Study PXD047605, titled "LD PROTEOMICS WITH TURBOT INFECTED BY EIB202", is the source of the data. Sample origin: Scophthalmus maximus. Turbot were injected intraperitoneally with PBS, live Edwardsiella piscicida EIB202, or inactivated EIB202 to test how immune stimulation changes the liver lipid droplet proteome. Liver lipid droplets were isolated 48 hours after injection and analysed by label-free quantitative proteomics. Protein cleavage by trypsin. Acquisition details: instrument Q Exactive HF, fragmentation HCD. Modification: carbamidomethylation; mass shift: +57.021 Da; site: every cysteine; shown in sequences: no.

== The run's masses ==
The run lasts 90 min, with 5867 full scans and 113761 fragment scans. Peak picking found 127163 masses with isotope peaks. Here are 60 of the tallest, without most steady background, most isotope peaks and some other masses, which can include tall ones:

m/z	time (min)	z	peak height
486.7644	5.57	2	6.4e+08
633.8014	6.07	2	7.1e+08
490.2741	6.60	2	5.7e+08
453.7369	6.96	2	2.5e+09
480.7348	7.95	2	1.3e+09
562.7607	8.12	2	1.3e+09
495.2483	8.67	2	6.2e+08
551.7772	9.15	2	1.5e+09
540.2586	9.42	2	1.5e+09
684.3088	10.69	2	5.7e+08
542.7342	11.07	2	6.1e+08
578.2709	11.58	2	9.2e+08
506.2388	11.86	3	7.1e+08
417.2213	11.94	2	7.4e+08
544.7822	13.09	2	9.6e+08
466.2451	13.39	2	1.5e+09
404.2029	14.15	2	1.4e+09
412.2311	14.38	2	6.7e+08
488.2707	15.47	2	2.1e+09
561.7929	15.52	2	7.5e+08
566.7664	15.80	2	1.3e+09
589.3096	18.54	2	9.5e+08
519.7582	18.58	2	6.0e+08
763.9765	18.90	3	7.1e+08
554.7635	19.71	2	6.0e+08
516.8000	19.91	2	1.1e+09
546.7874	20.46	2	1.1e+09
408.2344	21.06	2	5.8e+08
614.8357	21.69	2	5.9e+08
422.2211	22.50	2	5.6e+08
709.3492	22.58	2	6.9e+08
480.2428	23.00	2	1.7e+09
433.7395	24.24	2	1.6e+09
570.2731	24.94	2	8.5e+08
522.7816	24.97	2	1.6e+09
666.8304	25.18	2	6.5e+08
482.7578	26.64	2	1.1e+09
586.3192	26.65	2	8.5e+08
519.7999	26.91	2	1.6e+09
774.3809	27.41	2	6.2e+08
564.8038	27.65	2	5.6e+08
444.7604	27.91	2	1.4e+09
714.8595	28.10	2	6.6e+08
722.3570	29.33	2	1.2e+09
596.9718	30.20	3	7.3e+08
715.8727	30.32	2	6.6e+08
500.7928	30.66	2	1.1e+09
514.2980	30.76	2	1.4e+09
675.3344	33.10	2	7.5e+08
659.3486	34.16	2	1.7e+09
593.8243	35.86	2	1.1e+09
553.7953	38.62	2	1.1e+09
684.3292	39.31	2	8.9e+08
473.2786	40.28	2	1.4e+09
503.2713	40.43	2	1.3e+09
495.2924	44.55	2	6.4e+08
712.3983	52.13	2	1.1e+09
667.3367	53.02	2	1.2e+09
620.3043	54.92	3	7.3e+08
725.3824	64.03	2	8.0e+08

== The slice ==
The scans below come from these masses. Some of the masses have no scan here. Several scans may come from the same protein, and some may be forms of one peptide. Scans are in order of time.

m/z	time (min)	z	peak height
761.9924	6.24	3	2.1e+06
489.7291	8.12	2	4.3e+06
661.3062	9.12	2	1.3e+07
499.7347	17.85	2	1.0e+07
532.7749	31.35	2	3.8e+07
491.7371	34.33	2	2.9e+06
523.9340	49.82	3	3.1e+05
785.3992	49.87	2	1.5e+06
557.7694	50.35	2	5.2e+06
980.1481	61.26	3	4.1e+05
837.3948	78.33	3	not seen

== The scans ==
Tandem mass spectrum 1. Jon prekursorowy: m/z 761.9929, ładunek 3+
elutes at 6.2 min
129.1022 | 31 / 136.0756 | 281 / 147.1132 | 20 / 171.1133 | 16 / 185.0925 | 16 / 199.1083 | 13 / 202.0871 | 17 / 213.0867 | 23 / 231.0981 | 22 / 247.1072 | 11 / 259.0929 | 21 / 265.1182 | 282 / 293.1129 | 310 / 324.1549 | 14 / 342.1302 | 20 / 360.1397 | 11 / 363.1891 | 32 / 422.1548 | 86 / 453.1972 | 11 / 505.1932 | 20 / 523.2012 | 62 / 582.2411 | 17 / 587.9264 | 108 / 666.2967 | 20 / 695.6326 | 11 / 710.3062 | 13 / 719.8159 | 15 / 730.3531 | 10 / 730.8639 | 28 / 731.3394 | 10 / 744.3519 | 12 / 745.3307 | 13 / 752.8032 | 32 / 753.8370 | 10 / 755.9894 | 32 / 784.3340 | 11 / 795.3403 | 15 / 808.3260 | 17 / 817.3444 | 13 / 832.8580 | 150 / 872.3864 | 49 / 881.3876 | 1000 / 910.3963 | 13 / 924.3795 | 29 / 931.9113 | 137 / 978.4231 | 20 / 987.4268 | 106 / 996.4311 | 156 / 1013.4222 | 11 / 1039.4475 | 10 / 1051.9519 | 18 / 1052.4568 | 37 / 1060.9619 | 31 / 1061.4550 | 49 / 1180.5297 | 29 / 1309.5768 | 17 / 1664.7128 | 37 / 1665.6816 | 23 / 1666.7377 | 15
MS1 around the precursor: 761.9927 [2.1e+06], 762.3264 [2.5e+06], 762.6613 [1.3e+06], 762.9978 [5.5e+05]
Sequences that fit: {"YEETPPEEEGAKEESSESEK": "99%"}
Source protein: Minor histocompatibility antigen H13 (F2P81_011363, A0A6A4SYG6)
Peaks accounted for: y(1)+ at 147.1132, y(3)+ at 363.1891, y(6)+ at 666.2967, y(7)+ at 795.3403, y(8)+ at 924.3795, y(9)+ at 1052.4568, y(11)+ at 1180.5297, y(12)+ at 1309.5768, y(13)++ at 719.8159, y(14)++ at 784.3340, y(15)+ at 1664.7128, y(15)++ at 832.8580, y(16)++ at 881.3876, y(17)++ at 931.9113, y(18)++ at 996.4311, y(19)++ at 1060.9619, b(2)+ at 293.1129, b(3)+ at 422.1548, b(4)+ at 523.2012, b(13)++ at 745.3307, y(1)-H2O+ at 129.1022, y(16)-H2O++ at 872.3864, y(18)-H2O++ at 987.4268, y(19)-H2O++ at 1051.9519, b(4)-H2O+ at 505.1932, a(2)+ at 265.1182, prec-H2O+++ at 755.9894, TP-CO internal at 171.1133, TP internal at 199.1083, ET-H2O internal at 213.0867, ET internal at 231.0981, EE internal at 259.0929, PPE internal at 324.1549, EET-H2O internal at 342.1302, EET internal at 360.1397, PPEE internal at 453.1972, PPEEE internal at 582.2411, imm(Y) at 136.0756, y(19)++ isotope at 1061.4550

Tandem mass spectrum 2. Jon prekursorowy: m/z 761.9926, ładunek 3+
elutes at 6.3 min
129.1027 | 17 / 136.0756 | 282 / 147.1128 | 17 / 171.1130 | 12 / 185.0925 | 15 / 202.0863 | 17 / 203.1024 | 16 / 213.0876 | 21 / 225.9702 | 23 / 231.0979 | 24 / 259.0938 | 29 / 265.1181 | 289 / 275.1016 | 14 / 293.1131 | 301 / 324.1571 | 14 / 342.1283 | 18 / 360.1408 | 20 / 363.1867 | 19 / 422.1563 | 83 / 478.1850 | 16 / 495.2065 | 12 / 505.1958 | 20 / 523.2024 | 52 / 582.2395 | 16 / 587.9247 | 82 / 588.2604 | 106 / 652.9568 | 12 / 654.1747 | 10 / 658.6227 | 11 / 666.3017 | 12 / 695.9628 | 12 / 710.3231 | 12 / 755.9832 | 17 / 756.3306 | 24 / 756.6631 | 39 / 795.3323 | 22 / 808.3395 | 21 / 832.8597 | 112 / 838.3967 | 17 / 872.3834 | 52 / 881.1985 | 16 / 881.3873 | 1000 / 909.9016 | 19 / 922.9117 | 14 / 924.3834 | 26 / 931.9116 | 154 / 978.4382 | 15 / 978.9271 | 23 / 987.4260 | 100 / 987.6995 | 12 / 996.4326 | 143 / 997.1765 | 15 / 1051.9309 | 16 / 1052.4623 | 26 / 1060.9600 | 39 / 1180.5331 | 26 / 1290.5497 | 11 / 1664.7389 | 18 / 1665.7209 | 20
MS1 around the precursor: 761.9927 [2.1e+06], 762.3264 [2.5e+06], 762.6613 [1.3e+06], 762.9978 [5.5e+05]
Same precursor as scan 1 and at about the same time. The peaks in common include that scan's y(8)+, y(9)+, y(11)+, y(15)++, y(16)++, y(17)++, y(18)++ and y(19)++.
Sequences that fit: {"YEETPPEEEGAKEESSESEK": "99%"}
Source protein: Minor histocompatibility antigen H13 (F2P81_011363, A0A6A4SYG6)
Peaks accounted for: y(1)+ at 147.1128, y(3)+ at 363.1867, y(6)+ at 666.3017, y(7)+ at 795.3323, y(8)+ at 924.3834, y(9)+ at 1052.4623, y(11)+ at 1180.5331, y(15)++ at 832.8597, y(16)++ at 881.3873, y(17)++ at 931.9116, y(18)++ at 996.4326, y(19)++ at 1060.9600, b(2)+ at 293.1131, b(3)+ at 422.1563, b(4)+ at 523.2024, y(1)-H2O+ at 129.1027, y(16)-H2O++ at 872.3834, y(17)-H2O++ at 922.9117, y(18)-H2O++ at 987.4260, b(2)-H2O+ at 275.1016, b(4)-H2O+ at 505.1958, a(2)+ at 265.1181, a(4)+ at 495.2065, prec-H2O+++ at 755.9832, ET-CO internal at 203.1024, ET-H2O internal at 213.0876, ET internal at 231.0979, EE internal at 259.0938, PPE internal at 324.1571, EET-H2O internal at 342.1283, EET internal at 360.1408, PPEEE internal at 582.2395, imm(Y) at 136.0756

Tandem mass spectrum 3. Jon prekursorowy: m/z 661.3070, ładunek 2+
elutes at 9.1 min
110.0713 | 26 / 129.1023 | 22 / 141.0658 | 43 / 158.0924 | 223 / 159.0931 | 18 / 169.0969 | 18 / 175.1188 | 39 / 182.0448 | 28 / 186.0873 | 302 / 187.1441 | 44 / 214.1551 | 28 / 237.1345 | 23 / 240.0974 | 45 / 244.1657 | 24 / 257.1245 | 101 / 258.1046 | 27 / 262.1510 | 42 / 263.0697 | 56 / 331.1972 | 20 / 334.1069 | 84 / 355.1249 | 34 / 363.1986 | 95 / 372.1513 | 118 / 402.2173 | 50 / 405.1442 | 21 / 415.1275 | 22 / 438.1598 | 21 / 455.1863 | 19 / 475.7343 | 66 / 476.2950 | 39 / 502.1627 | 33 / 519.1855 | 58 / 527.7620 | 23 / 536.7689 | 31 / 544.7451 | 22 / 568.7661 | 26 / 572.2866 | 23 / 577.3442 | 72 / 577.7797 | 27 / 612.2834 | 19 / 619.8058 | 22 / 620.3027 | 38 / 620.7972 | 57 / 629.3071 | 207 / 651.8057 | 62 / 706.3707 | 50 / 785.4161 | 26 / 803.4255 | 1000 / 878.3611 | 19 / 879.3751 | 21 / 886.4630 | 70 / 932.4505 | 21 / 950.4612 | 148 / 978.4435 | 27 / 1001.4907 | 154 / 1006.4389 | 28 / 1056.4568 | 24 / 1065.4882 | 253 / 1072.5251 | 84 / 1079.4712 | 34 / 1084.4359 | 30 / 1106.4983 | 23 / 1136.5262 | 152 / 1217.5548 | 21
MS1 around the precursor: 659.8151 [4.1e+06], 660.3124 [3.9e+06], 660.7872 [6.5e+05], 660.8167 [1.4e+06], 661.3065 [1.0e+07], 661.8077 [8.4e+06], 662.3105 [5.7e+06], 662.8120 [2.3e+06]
Sequences that fit: {"NAADM(+15.99)PETITSR": "99%"}
Source protein: Minor histocompatibility antigen H13 (F2P81_011363, A0A6A4SYG6)
Peaks accounted for: y(1)+ at 175.1188, y(2)+ at 262.1510, y(3)+ at 363.1986, y(6)+ at 706.3707, y(7)+ at 803.4255, y(7)++ at 402.2173, y(8)+ at 950.4612, y(8)++ at 475.7343, y(9)+ at 1065.4882, y(10)+ at 1136.5262, y(10)++ at 568.7661, b(2)+ at 186.0873, b(3)+ at 257.1245, b(4)+ at 372.1513, b(5)+ at 519.1855, y(7)-H2O+ at 785.4161, y(8)-CH4SO+ at 886.4630, y(8)-H2O+ at 932.4505, y(9)-CH4SO+ at 1001.4907, y(10)-CH4SO+ at 1072.5251, y(10)-CH4SO++ at 536.7689, b(3)-NH3+ at 240.0974, b(4)-NH3+ at 355.1249, b(5)-CH4SO+ at 455.1863, b(5)-NH3+ at 502.1627, a(2)+ at 158.0924, prec-CH4SO++ at 629.3071, DM(+15.99) internal at 263.0697, ADM(+15.99) internal at 334.1069, AADM(+15.99) internal at 405.1442

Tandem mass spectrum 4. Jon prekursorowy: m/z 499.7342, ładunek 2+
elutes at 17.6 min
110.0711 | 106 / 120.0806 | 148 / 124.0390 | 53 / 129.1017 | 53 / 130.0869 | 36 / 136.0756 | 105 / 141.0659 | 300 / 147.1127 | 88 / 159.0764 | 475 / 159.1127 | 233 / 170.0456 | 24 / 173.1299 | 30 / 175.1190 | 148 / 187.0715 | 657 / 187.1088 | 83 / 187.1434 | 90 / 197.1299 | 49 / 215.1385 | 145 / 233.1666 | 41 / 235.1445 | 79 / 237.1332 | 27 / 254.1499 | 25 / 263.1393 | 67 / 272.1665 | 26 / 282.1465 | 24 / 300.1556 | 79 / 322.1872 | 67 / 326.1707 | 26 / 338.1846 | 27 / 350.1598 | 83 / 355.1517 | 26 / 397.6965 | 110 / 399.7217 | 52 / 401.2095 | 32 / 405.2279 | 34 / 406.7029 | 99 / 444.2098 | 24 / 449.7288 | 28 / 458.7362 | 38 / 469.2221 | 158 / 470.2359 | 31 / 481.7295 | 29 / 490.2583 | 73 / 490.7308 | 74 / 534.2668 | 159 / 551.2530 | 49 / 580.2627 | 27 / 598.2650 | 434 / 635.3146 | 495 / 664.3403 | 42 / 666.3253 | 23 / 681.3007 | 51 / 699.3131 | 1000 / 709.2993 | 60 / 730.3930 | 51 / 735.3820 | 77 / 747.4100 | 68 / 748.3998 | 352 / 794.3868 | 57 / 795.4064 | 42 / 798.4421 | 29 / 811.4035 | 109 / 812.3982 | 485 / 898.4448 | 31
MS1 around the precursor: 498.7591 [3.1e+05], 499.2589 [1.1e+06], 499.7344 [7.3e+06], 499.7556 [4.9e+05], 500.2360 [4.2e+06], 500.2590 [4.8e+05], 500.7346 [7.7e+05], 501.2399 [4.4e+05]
Sequences that fit: {"GELTEM(+15.99)FR": "99%"}
Source protein: Minor histocompatibility antigen H13 (F2P81_011363, A0A6A4SYG6)
Peaks accounted for: y(1)+ at 175.1190, y(2)+ at 322.1872, y(3)+ at 469.2221, y(4)+ at 598.2650, y(5)+ at 699.3131, y(5)++ at 350.1598, y(6)+ at 812.3982, y(6)++ at 406.7029, b(2)+ at 187.0715, b(3)+ at 300.1556, y(3)-CH4SO+ at 405.2279, y(4)-CH4SO+ at 534.2668, y(5)-CH4SO+ at 635.3146, y(5)-H2O+ at 681.3007, y(6)-CH4SO+ at 748.3998, y(6)-H2O+ at 794.3868, y(6)-H2O++ at 397.6965, b(3)-H2O+ at 282.1465, a(2)+ at 159.0764, prec-H2O++ at 490.7308, LT-CO internal at 187.1434, LT-H2O internal at 197.1299, LT internal at 215.1385, imm(F) at 120.0806

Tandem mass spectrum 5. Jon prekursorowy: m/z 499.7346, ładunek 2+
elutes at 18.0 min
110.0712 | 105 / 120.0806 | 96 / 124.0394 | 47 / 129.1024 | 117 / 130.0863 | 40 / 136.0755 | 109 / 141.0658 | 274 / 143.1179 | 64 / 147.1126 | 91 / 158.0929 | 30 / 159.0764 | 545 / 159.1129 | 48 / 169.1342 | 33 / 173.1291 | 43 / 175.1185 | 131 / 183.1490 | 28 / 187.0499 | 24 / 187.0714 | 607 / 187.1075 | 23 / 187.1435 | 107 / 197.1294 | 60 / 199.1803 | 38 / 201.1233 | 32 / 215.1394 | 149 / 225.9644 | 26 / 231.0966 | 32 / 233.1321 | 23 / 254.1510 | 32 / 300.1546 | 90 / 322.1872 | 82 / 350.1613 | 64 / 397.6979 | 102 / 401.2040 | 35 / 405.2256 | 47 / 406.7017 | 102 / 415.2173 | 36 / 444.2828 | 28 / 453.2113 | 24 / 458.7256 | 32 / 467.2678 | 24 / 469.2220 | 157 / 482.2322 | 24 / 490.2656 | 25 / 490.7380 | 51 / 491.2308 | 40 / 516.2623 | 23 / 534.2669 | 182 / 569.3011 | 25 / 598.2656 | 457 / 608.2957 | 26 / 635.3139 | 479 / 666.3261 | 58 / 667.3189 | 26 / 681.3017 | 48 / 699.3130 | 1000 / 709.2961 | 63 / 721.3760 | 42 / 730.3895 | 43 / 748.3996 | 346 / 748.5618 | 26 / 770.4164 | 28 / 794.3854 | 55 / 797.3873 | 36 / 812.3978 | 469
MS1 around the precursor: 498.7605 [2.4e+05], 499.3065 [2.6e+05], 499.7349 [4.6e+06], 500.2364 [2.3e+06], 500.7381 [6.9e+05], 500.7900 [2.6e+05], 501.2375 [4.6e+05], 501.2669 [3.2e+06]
Same precursor as scan 4 and at about the same time. Recurring here: scan 4's y(1)+, y(2)+, y(3)+, y(4)+, y(5)+, y(5)++, y(6)+ and y(6)++.
Sequences that fit: {"GELTEM(+15.99)FR": "99%"}
Source protein: Minor histocompatibility antigen H13 (F2P81_011363, A0A6A4SYG6)
Peaks accounted for: y(1)+ at 175.1185, y(2)+ at 322.1872, y(3)+ at 469.2220, y(4)+ at 598.2656, y(5)+ at 699.3130, y(5)++ at 350.1613, y(6)+ at 812.3978, y(6)++ at 406.7017, b(2)+ at 187.0714, b(3)+ at 300.1546, b(4)+ at 401.2040, y(1)-NH3+ at 158.0929, y(3)-CH4SO+ at 405.2256, y(4)-CH4SO+ at 534.2669, y(5)-CH4SO+ at 635.3139, y(5)-H2O+ at 681.3017, y(6)-CH4SO+ at 748.3996, y(6)-H2O+ at 794.3854, y(6)-H2O++ at 397.6979, a(2)+ at 159.0764, LT-CO internal at 187.1435, LT-H2O internal at 197.1294, LT internal at 215.1394, TE internal at 231.0966, imm(F) at 120.0806

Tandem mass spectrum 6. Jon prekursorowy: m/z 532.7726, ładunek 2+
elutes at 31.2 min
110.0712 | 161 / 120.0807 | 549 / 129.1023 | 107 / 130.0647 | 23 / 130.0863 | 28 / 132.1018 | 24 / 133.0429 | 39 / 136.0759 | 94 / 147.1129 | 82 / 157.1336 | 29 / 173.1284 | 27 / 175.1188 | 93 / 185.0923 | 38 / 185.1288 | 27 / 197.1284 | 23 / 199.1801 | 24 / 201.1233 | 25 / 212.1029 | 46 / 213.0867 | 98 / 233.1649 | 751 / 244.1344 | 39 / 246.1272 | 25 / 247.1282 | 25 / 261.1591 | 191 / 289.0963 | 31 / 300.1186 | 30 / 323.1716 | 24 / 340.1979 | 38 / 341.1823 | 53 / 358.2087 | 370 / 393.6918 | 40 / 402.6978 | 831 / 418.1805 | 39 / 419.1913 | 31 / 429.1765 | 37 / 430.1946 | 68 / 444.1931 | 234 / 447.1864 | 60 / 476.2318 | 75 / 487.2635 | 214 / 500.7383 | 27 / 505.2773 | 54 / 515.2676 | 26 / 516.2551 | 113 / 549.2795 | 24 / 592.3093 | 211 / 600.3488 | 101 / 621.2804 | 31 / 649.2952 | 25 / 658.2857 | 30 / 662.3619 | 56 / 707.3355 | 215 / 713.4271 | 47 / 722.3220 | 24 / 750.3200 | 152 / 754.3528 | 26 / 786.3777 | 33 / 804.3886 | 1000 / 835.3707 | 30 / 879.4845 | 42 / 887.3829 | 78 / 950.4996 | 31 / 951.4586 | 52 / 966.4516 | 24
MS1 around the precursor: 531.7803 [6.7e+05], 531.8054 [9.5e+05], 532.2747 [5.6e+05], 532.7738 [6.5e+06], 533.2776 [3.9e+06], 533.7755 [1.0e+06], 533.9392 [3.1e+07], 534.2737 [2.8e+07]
Sequences that fit: {"IFPDSFPNK": "99%"}
Source protein: Minor histocompatibility antigen H13 (F2P81_011363, A0A6A4SYG6)
Peaks accounted for: y(1)+ at 147.1129, y(4)+ at 505.2773, y(5)+ at 592.3093, y(7)++ at 402.6978, y(8)+ at 951.4586, y(8)++ at 476.2318, b(2)+ at 261.1591, b(3)+ at 358.2087, b(6)+ at 707.3355, b(7)+ at 804.3886, y(1)-H2O+ at 129.1023, y(1)-NH3+ at 130.0863, y(3)-NH3+ at 341.1823, y(4)-H2O+ at 487.2635, y(7)-H2O++ at 393.6918, b(3)-H2O+ at 340.1979, b(7)-H2O+ at 786.3777, a(2)+ at 233.1649, PD-CO internal at 185.0923, PN internal at 212.1029, PD internal at 213.0867, PDS internal at 300.1186, FPDS internal at 447.1864, PDSFPN internal at 658.2857, imm(F) at 120.0807

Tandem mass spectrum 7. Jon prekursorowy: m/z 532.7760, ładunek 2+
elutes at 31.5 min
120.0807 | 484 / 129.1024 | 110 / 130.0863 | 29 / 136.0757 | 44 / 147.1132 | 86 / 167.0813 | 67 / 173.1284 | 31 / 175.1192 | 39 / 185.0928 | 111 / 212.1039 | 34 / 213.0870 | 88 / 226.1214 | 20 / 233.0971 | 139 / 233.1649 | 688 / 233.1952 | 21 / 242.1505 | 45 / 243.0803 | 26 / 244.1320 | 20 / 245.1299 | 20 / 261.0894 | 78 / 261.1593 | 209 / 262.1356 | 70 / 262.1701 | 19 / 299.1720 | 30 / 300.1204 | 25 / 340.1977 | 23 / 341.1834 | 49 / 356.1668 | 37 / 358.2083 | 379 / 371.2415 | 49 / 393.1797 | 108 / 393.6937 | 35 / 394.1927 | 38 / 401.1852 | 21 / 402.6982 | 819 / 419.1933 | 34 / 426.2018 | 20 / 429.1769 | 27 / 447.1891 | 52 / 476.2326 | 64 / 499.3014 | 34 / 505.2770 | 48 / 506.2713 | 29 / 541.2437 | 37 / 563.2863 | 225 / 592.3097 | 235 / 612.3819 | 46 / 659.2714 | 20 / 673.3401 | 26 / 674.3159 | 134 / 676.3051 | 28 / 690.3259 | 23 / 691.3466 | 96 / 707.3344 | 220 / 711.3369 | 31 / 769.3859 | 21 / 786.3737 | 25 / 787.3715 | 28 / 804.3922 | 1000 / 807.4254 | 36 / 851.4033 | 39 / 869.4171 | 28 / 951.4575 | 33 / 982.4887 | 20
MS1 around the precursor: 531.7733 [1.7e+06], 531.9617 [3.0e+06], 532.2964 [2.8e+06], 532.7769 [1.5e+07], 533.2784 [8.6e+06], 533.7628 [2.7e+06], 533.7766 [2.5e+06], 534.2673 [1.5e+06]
Same precursor as scan 6 and at about the same time. The peaks in common include that scan's b(6)+, b(7)+, y(1)+, y(4)+, y(5)+, y(7)++, y(8)+ and y(8)++.
Sequences that fit: {"IFPDSFPNK": "99%"}
Source protein: Minor histocompatibility antigen H13 (F2P81_011363, A0A6A4SYG6)
Peaks accounted for: y(1)+ at 147.1132, y(4)+ at 505.2770, y(5)+ at 592.3097, y(7)++ at 402.6982, y(8)+ at 951.4575, y(8)++ at 476.2326, b(2)+ at 261.1593, b(3)+ at 358.2083, b(6)+ at 707.3344, b(7)+ at 804.3922, y(1)-H2O+ at 129.1024, y(1)-NH3+ at 130.0863, y(2)-NH3+ at 244.1320, y(3)-H2O+ at 340.1977, y(3)-NH3+ at 341.1834, y(7)-H2O++ at 393.6937, a(2)+ at 233.1649, PD-CO internal at 185.0928, PN internal at 212.1039, PD internal at 213.0870, FP internal at 245.1299, PDS internal at 300.1204, FPDS internal at 447.1891, imm(F) at 120.0807
Further peaks fit a co-eluting peptide: RPGADVDASLLQPVR, 3+, precursor 531.96. Ions: y(1)+ at 175.1192, y(3)+ at 371.2415, y(4)+ at 499.3014, y(5)+ at 612.3819, b(9)+ at 869.4171, b(10)+ at 982.4887

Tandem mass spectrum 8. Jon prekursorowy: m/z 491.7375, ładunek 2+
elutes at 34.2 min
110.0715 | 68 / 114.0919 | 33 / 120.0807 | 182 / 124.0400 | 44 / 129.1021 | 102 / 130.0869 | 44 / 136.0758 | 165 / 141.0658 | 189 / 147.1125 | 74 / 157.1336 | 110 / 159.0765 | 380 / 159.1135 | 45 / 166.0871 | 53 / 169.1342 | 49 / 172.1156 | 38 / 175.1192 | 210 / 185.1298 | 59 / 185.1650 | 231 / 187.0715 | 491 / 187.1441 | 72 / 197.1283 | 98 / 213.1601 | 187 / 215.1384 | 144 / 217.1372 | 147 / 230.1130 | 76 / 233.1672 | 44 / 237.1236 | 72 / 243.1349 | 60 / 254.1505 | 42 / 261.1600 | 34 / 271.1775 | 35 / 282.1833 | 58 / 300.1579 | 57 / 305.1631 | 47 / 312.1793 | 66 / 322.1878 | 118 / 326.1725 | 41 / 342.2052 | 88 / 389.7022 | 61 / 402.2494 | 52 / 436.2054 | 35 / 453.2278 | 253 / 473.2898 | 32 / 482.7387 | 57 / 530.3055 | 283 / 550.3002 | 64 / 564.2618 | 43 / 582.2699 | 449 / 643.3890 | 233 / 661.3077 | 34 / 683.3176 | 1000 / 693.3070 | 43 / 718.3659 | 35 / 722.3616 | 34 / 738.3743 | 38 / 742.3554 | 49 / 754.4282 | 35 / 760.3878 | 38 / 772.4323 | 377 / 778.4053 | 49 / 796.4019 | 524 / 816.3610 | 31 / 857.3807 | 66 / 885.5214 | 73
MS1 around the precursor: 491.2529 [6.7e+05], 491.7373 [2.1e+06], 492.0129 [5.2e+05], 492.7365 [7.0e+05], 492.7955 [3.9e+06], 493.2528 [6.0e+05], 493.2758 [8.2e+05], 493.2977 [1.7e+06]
Relative to scan 4, the neutral mass is about 15.99 Da lighter. Recurring here: that scan's b(2)+, b(3)+, y(1)+ and y(2)+. Moved by the same mass: that scan's y(3)+ to 453.2278, y(4)+ to 582.2699, y(5)+ to 683.3176, y(6)+ to 796.4019.
Sequences that fit: {"GELTEMFR": "99%"}
Source protein: Minor histocompatibility antigen H13 (F2P81_011363, A0A6A4SYG6)
Peaks accounted for: y(1)+ at 175.1192, y(2)+ at 322.1878, y(3)+ at 453.2278, y(4)+ at 582.2699, y(5)+ at 683.3176, y(6)+ at 796.4019, b(2)+ at 187.0715, b(3)+ at 300.1579, y(2)-NH3+ at 305.1631, y(3)-NH3+ at 436.2054, y(4)-H2O+ at 564.2618, y(6)-H2O++ at 389.7022, a(2)+ at 159.0765, LT-CO internal at 187.1441, LT-H2O internal at 197.1283, LT internal at 215.1384, EL internal at 243.1349, imm(F) at 120.0807

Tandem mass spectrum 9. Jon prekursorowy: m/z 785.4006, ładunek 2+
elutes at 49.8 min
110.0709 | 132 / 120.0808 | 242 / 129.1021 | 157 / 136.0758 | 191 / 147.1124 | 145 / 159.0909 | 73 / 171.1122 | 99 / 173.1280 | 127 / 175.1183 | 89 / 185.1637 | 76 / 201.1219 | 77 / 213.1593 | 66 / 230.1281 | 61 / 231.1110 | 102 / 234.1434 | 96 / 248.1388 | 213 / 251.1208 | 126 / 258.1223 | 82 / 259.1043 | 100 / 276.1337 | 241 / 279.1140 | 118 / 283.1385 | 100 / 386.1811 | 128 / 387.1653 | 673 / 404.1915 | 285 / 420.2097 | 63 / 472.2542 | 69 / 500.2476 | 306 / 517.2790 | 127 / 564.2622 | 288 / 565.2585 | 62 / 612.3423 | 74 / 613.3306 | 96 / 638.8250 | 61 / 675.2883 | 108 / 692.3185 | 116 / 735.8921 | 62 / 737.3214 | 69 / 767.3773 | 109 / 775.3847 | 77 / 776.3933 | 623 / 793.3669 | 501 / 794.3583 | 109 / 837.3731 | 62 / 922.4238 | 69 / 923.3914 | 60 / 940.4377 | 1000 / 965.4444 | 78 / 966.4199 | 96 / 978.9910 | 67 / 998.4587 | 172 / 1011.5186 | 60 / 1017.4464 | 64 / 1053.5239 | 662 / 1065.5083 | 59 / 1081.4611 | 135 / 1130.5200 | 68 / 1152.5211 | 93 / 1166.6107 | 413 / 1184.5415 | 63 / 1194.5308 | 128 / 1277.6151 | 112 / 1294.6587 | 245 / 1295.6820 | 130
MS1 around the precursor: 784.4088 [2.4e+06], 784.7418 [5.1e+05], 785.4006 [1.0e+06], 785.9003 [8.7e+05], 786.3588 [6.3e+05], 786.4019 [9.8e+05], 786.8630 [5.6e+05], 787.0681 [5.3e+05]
Sequences that fit: {"QFQLLFTQGSGESK": "99%"}
Source protein: Minor histocompatibility antigen H13 (F2P81_011363, A0A6A4SYG6)
Peaks accounted for: y(1)+ at 147.1124, y(2)+ at 234.1434, y(4)+ at 420.2097, y(6)+ at 564.2622, y(7)+ at 692.3185, y(8)+ at 793.3669, y(9)+ at 940.4377, y(10)+ at 1053.5239, y(11)+ at 1166.6107, y(12)+ at 1294.6587, b(2)+ at 276.1337, b(3)+ at 404.1915, b(4)+ at 517.2790, y(1)-H2O+ at 129.1021, y(7)-NH3+ at 675.2883, y(9)-H2O+ at 922.4238, y(12)-H2O++ at 638.8250, b(2)-H2O+ at 258.1223, b(2)-NH3+ at 259.1043, b(3)-H2O+ at 386.1811, b(3)-NH3+ at 387.1653, b(4)-NH3+ at 500.2476, b(5)-H2O+ at 612.3423, b(5)-NH3+ at 613.3306, a(2)+ at 248.1388, prec-H2O++ at 776.3933, imm(F) at 120.0808

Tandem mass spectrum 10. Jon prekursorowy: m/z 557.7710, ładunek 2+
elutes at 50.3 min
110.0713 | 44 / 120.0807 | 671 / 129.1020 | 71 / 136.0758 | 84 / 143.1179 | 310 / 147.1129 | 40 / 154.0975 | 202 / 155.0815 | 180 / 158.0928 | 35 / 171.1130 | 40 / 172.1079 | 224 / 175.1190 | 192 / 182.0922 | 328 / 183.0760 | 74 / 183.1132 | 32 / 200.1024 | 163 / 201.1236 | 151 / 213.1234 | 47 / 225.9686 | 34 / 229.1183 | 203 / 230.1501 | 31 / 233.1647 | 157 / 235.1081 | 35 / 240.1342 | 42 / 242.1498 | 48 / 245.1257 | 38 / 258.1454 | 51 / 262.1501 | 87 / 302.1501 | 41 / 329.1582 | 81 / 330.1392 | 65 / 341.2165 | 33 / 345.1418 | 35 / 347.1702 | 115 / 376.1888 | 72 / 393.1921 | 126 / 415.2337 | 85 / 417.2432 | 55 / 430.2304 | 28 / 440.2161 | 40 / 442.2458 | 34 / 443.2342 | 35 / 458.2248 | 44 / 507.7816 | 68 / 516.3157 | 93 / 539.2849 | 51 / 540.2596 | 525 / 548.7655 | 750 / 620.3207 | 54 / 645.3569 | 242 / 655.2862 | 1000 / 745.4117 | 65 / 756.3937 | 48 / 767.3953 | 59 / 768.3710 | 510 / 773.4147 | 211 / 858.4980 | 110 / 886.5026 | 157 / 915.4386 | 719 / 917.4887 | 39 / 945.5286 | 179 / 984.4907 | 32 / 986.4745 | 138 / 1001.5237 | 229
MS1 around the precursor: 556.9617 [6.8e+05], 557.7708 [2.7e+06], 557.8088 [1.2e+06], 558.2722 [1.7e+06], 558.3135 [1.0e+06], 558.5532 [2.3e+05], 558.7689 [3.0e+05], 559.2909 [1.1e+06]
Sequences that fit: {"QAFMFLDSR": "75%"}
Source protein: Uncharacterized protein (F2P81_025510, A0A6A4RQB2), if the peptide is right
Peaks accounted for: y(1)+ at 175.1190, y(2)+ at 262.1501, y(6)+ at 768.3710, y(7)+ at 915.4386, y(7)++ at 458.2248, y(8)+ at 986.4745, b(2)+ at 200.1024, b(3)+ at 347.1702, y(1)-NH3+ at 158.0928, y(2)-NH3+ at 245.1257, b(2)-H2O+ at 182.0922, b(2)-NH3+ at 183.0760, b(3)-H2O+ at 329.1582, a(2)+ at 172.1079, prec-H2O++ at 548.7655, LD-CO internal at 201.1236, LD internal at 229.1183, FLD internal at 376.1888, imm(F) at 120.0807

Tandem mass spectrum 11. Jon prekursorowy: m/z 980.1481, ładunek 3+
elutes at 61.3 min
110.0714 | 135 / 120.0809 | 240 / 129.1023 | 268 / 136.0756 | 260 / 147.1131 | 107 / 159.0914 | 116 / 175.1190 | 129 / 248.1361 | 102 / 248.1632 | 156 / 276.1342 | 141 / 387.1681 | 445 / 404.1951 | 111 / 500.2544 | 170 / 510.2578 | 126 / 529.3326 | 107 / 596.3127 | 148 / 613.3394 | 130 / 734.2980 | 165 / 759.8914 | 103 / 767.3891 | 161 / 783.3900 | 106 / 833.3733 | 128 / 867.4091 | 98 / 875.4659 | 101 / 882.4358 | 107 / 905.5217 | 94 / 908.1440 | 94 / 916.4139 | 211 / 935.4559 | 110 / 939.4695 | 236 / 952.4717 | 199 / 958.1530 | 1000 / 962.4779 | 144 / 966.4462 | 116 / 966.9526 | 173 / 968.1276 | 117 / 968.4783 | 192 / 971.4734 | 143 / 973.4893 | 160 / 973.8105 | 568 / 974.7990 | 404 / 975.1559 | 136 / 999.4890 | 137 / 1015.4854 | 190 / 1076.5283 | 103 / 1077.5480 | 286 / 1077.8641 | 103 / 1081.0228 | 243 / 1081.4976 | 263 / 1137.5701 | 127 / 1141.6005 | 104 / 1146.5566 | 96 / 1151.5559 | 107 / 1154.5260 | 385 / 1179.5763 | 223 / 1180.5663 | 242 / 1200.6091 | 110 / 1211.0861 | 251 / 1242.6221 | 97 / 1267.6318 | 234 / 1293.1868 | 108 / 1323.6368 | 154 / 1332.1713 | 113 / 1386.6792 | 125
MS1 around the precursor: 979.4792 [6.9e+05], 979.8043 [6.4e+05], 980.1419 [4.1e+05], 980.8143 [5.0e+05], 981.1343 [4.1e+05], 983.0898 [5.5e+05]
Sequences that fit: {"QFQLLFTQGSGESKEEIVNYEFDTK picked at isotope +1": "90%"}
Source protein: Minor histocompatibility antigen H13 (F2P81_011363, A0A6A4SYG6)
Peaks accounted for: y(1)+ at 147.1131, y(2)+ at 248.1632, y(4)+ at 510.2578, y(7)+ at 916.4139, y(8)+ at 1015.4854, y(17)++ at 966.4462, y(19)++ at 1081.0228, y(20)++ at 1154.5260, y(21)++ at 1211.0861, y(22)++ at 1267.6318, b(2)+ at 276.1342, b(3)+ at 404.1951, y(1)-H2O+ at 129.1023, b(3)-NH3+ at 387.1681, b(4)-NH3+ at 500.2544, b(5)-NH3+ at 613.3394, b(14)-H2O++ at 767.3891, a(2)+ at 248.1361, prec-H2O+++ at 973.8105, imm(F) at 120.0809, imm(Y) at 136.0756, y(17)++ isotope at 966.9526

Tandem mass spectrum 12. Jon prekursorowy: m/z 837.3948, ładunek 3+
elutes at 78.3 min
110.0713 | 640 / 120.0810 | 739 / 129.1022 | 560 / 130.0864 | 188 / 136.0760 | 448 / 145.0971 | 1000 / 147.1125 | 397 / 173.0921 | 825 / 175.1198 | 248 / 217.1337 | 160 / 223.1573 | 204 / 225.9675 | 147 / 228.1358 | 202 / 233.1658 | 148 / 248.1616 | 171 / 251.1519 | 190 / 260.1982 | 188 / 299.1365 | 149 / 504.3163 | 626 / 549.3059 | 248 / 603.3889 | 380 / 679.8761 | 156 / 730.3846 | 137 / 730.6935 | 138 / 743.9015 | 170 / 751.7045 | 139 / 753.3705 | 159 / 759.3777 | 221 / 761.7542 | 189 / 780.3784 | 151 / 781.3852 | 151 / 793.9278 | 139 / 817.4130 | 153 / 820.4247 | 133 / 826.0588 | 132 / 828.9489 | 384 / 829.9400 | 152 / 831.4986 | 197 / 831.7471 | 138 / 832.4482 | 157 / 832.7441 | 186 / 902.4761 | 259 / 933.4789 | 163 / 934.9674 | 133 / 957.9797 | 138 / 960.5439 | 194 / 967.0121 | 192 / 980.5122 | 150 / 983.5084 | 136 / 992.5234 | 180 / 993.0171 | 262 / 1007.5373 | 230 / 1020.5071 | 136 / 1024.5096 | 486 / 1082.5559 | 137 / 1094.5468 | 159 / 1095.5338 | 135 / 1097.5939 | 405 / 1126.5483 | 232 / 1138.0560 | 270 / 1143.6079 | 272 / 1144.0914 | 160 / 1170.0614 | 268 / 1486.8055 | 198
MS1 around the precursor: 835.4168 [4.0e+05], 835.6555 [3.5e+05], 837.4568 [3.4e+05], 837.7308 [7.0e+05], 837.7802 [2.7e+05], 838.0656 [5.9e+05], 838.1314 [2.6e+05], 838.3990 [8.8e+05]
Sequences that fit: no confident match

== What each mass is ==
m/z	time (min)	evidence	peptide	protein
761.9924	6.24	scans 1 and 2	YEETPPEEEGAKEESSESEK	Minor histocompatibility antigen H13 (A0A6A4SYG6)
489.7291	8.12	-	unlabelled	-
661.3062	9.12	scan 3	NAADM(+15.99)PETITSR	Minor histocompatibility antigen H13 (A0A6A4SYG6)
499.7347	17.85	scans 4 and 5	GELTEM(+15.99)FR	Minor histocompatibility antigen H13 (A0A6A4SYG6)
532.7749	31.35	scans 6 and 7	IFPDSFPNK	Minor histocompatibility antigen H13 (A0A6A4SYG6)
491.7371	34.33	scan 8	GELTEMFR	Minor histocompatibility antigen H13 (A0A6A4SYG6)
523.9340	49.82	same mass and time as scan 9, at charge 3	QFQLLFTQGSGESK	Minor histocompatibility antigen H13 (A0A6A4SYG6)
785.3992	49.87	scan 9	QFQLLFTQGSGESK	Minor histocompatibility antigen H13 (A0A6A4SYG6)
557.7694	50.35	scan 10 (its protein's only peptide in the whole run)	QAFMFLDSR (uncertain)	Uncharacterized protein (A0A6A4RQB2), if the peptide is right (rests on one peptide)
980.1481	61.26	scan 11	QFQLLFTQGSGESKEEIVNYEFDTK picked at isotope +1	Minor histocompatibility antigen H13 (A0A6A4SYG6)
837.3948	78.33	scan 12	unlabelled	-

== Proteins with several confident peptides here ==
- Scans 1, 2, 3, 4, 5, 6, 7, 8, 9 and 11: 6 peptides of Minor histocompatibility antigen H13 (F2P81_011363, A0A6A4SYG6). These scans cover residues 78-89, 144-177 and 354-381 of its 384 residues.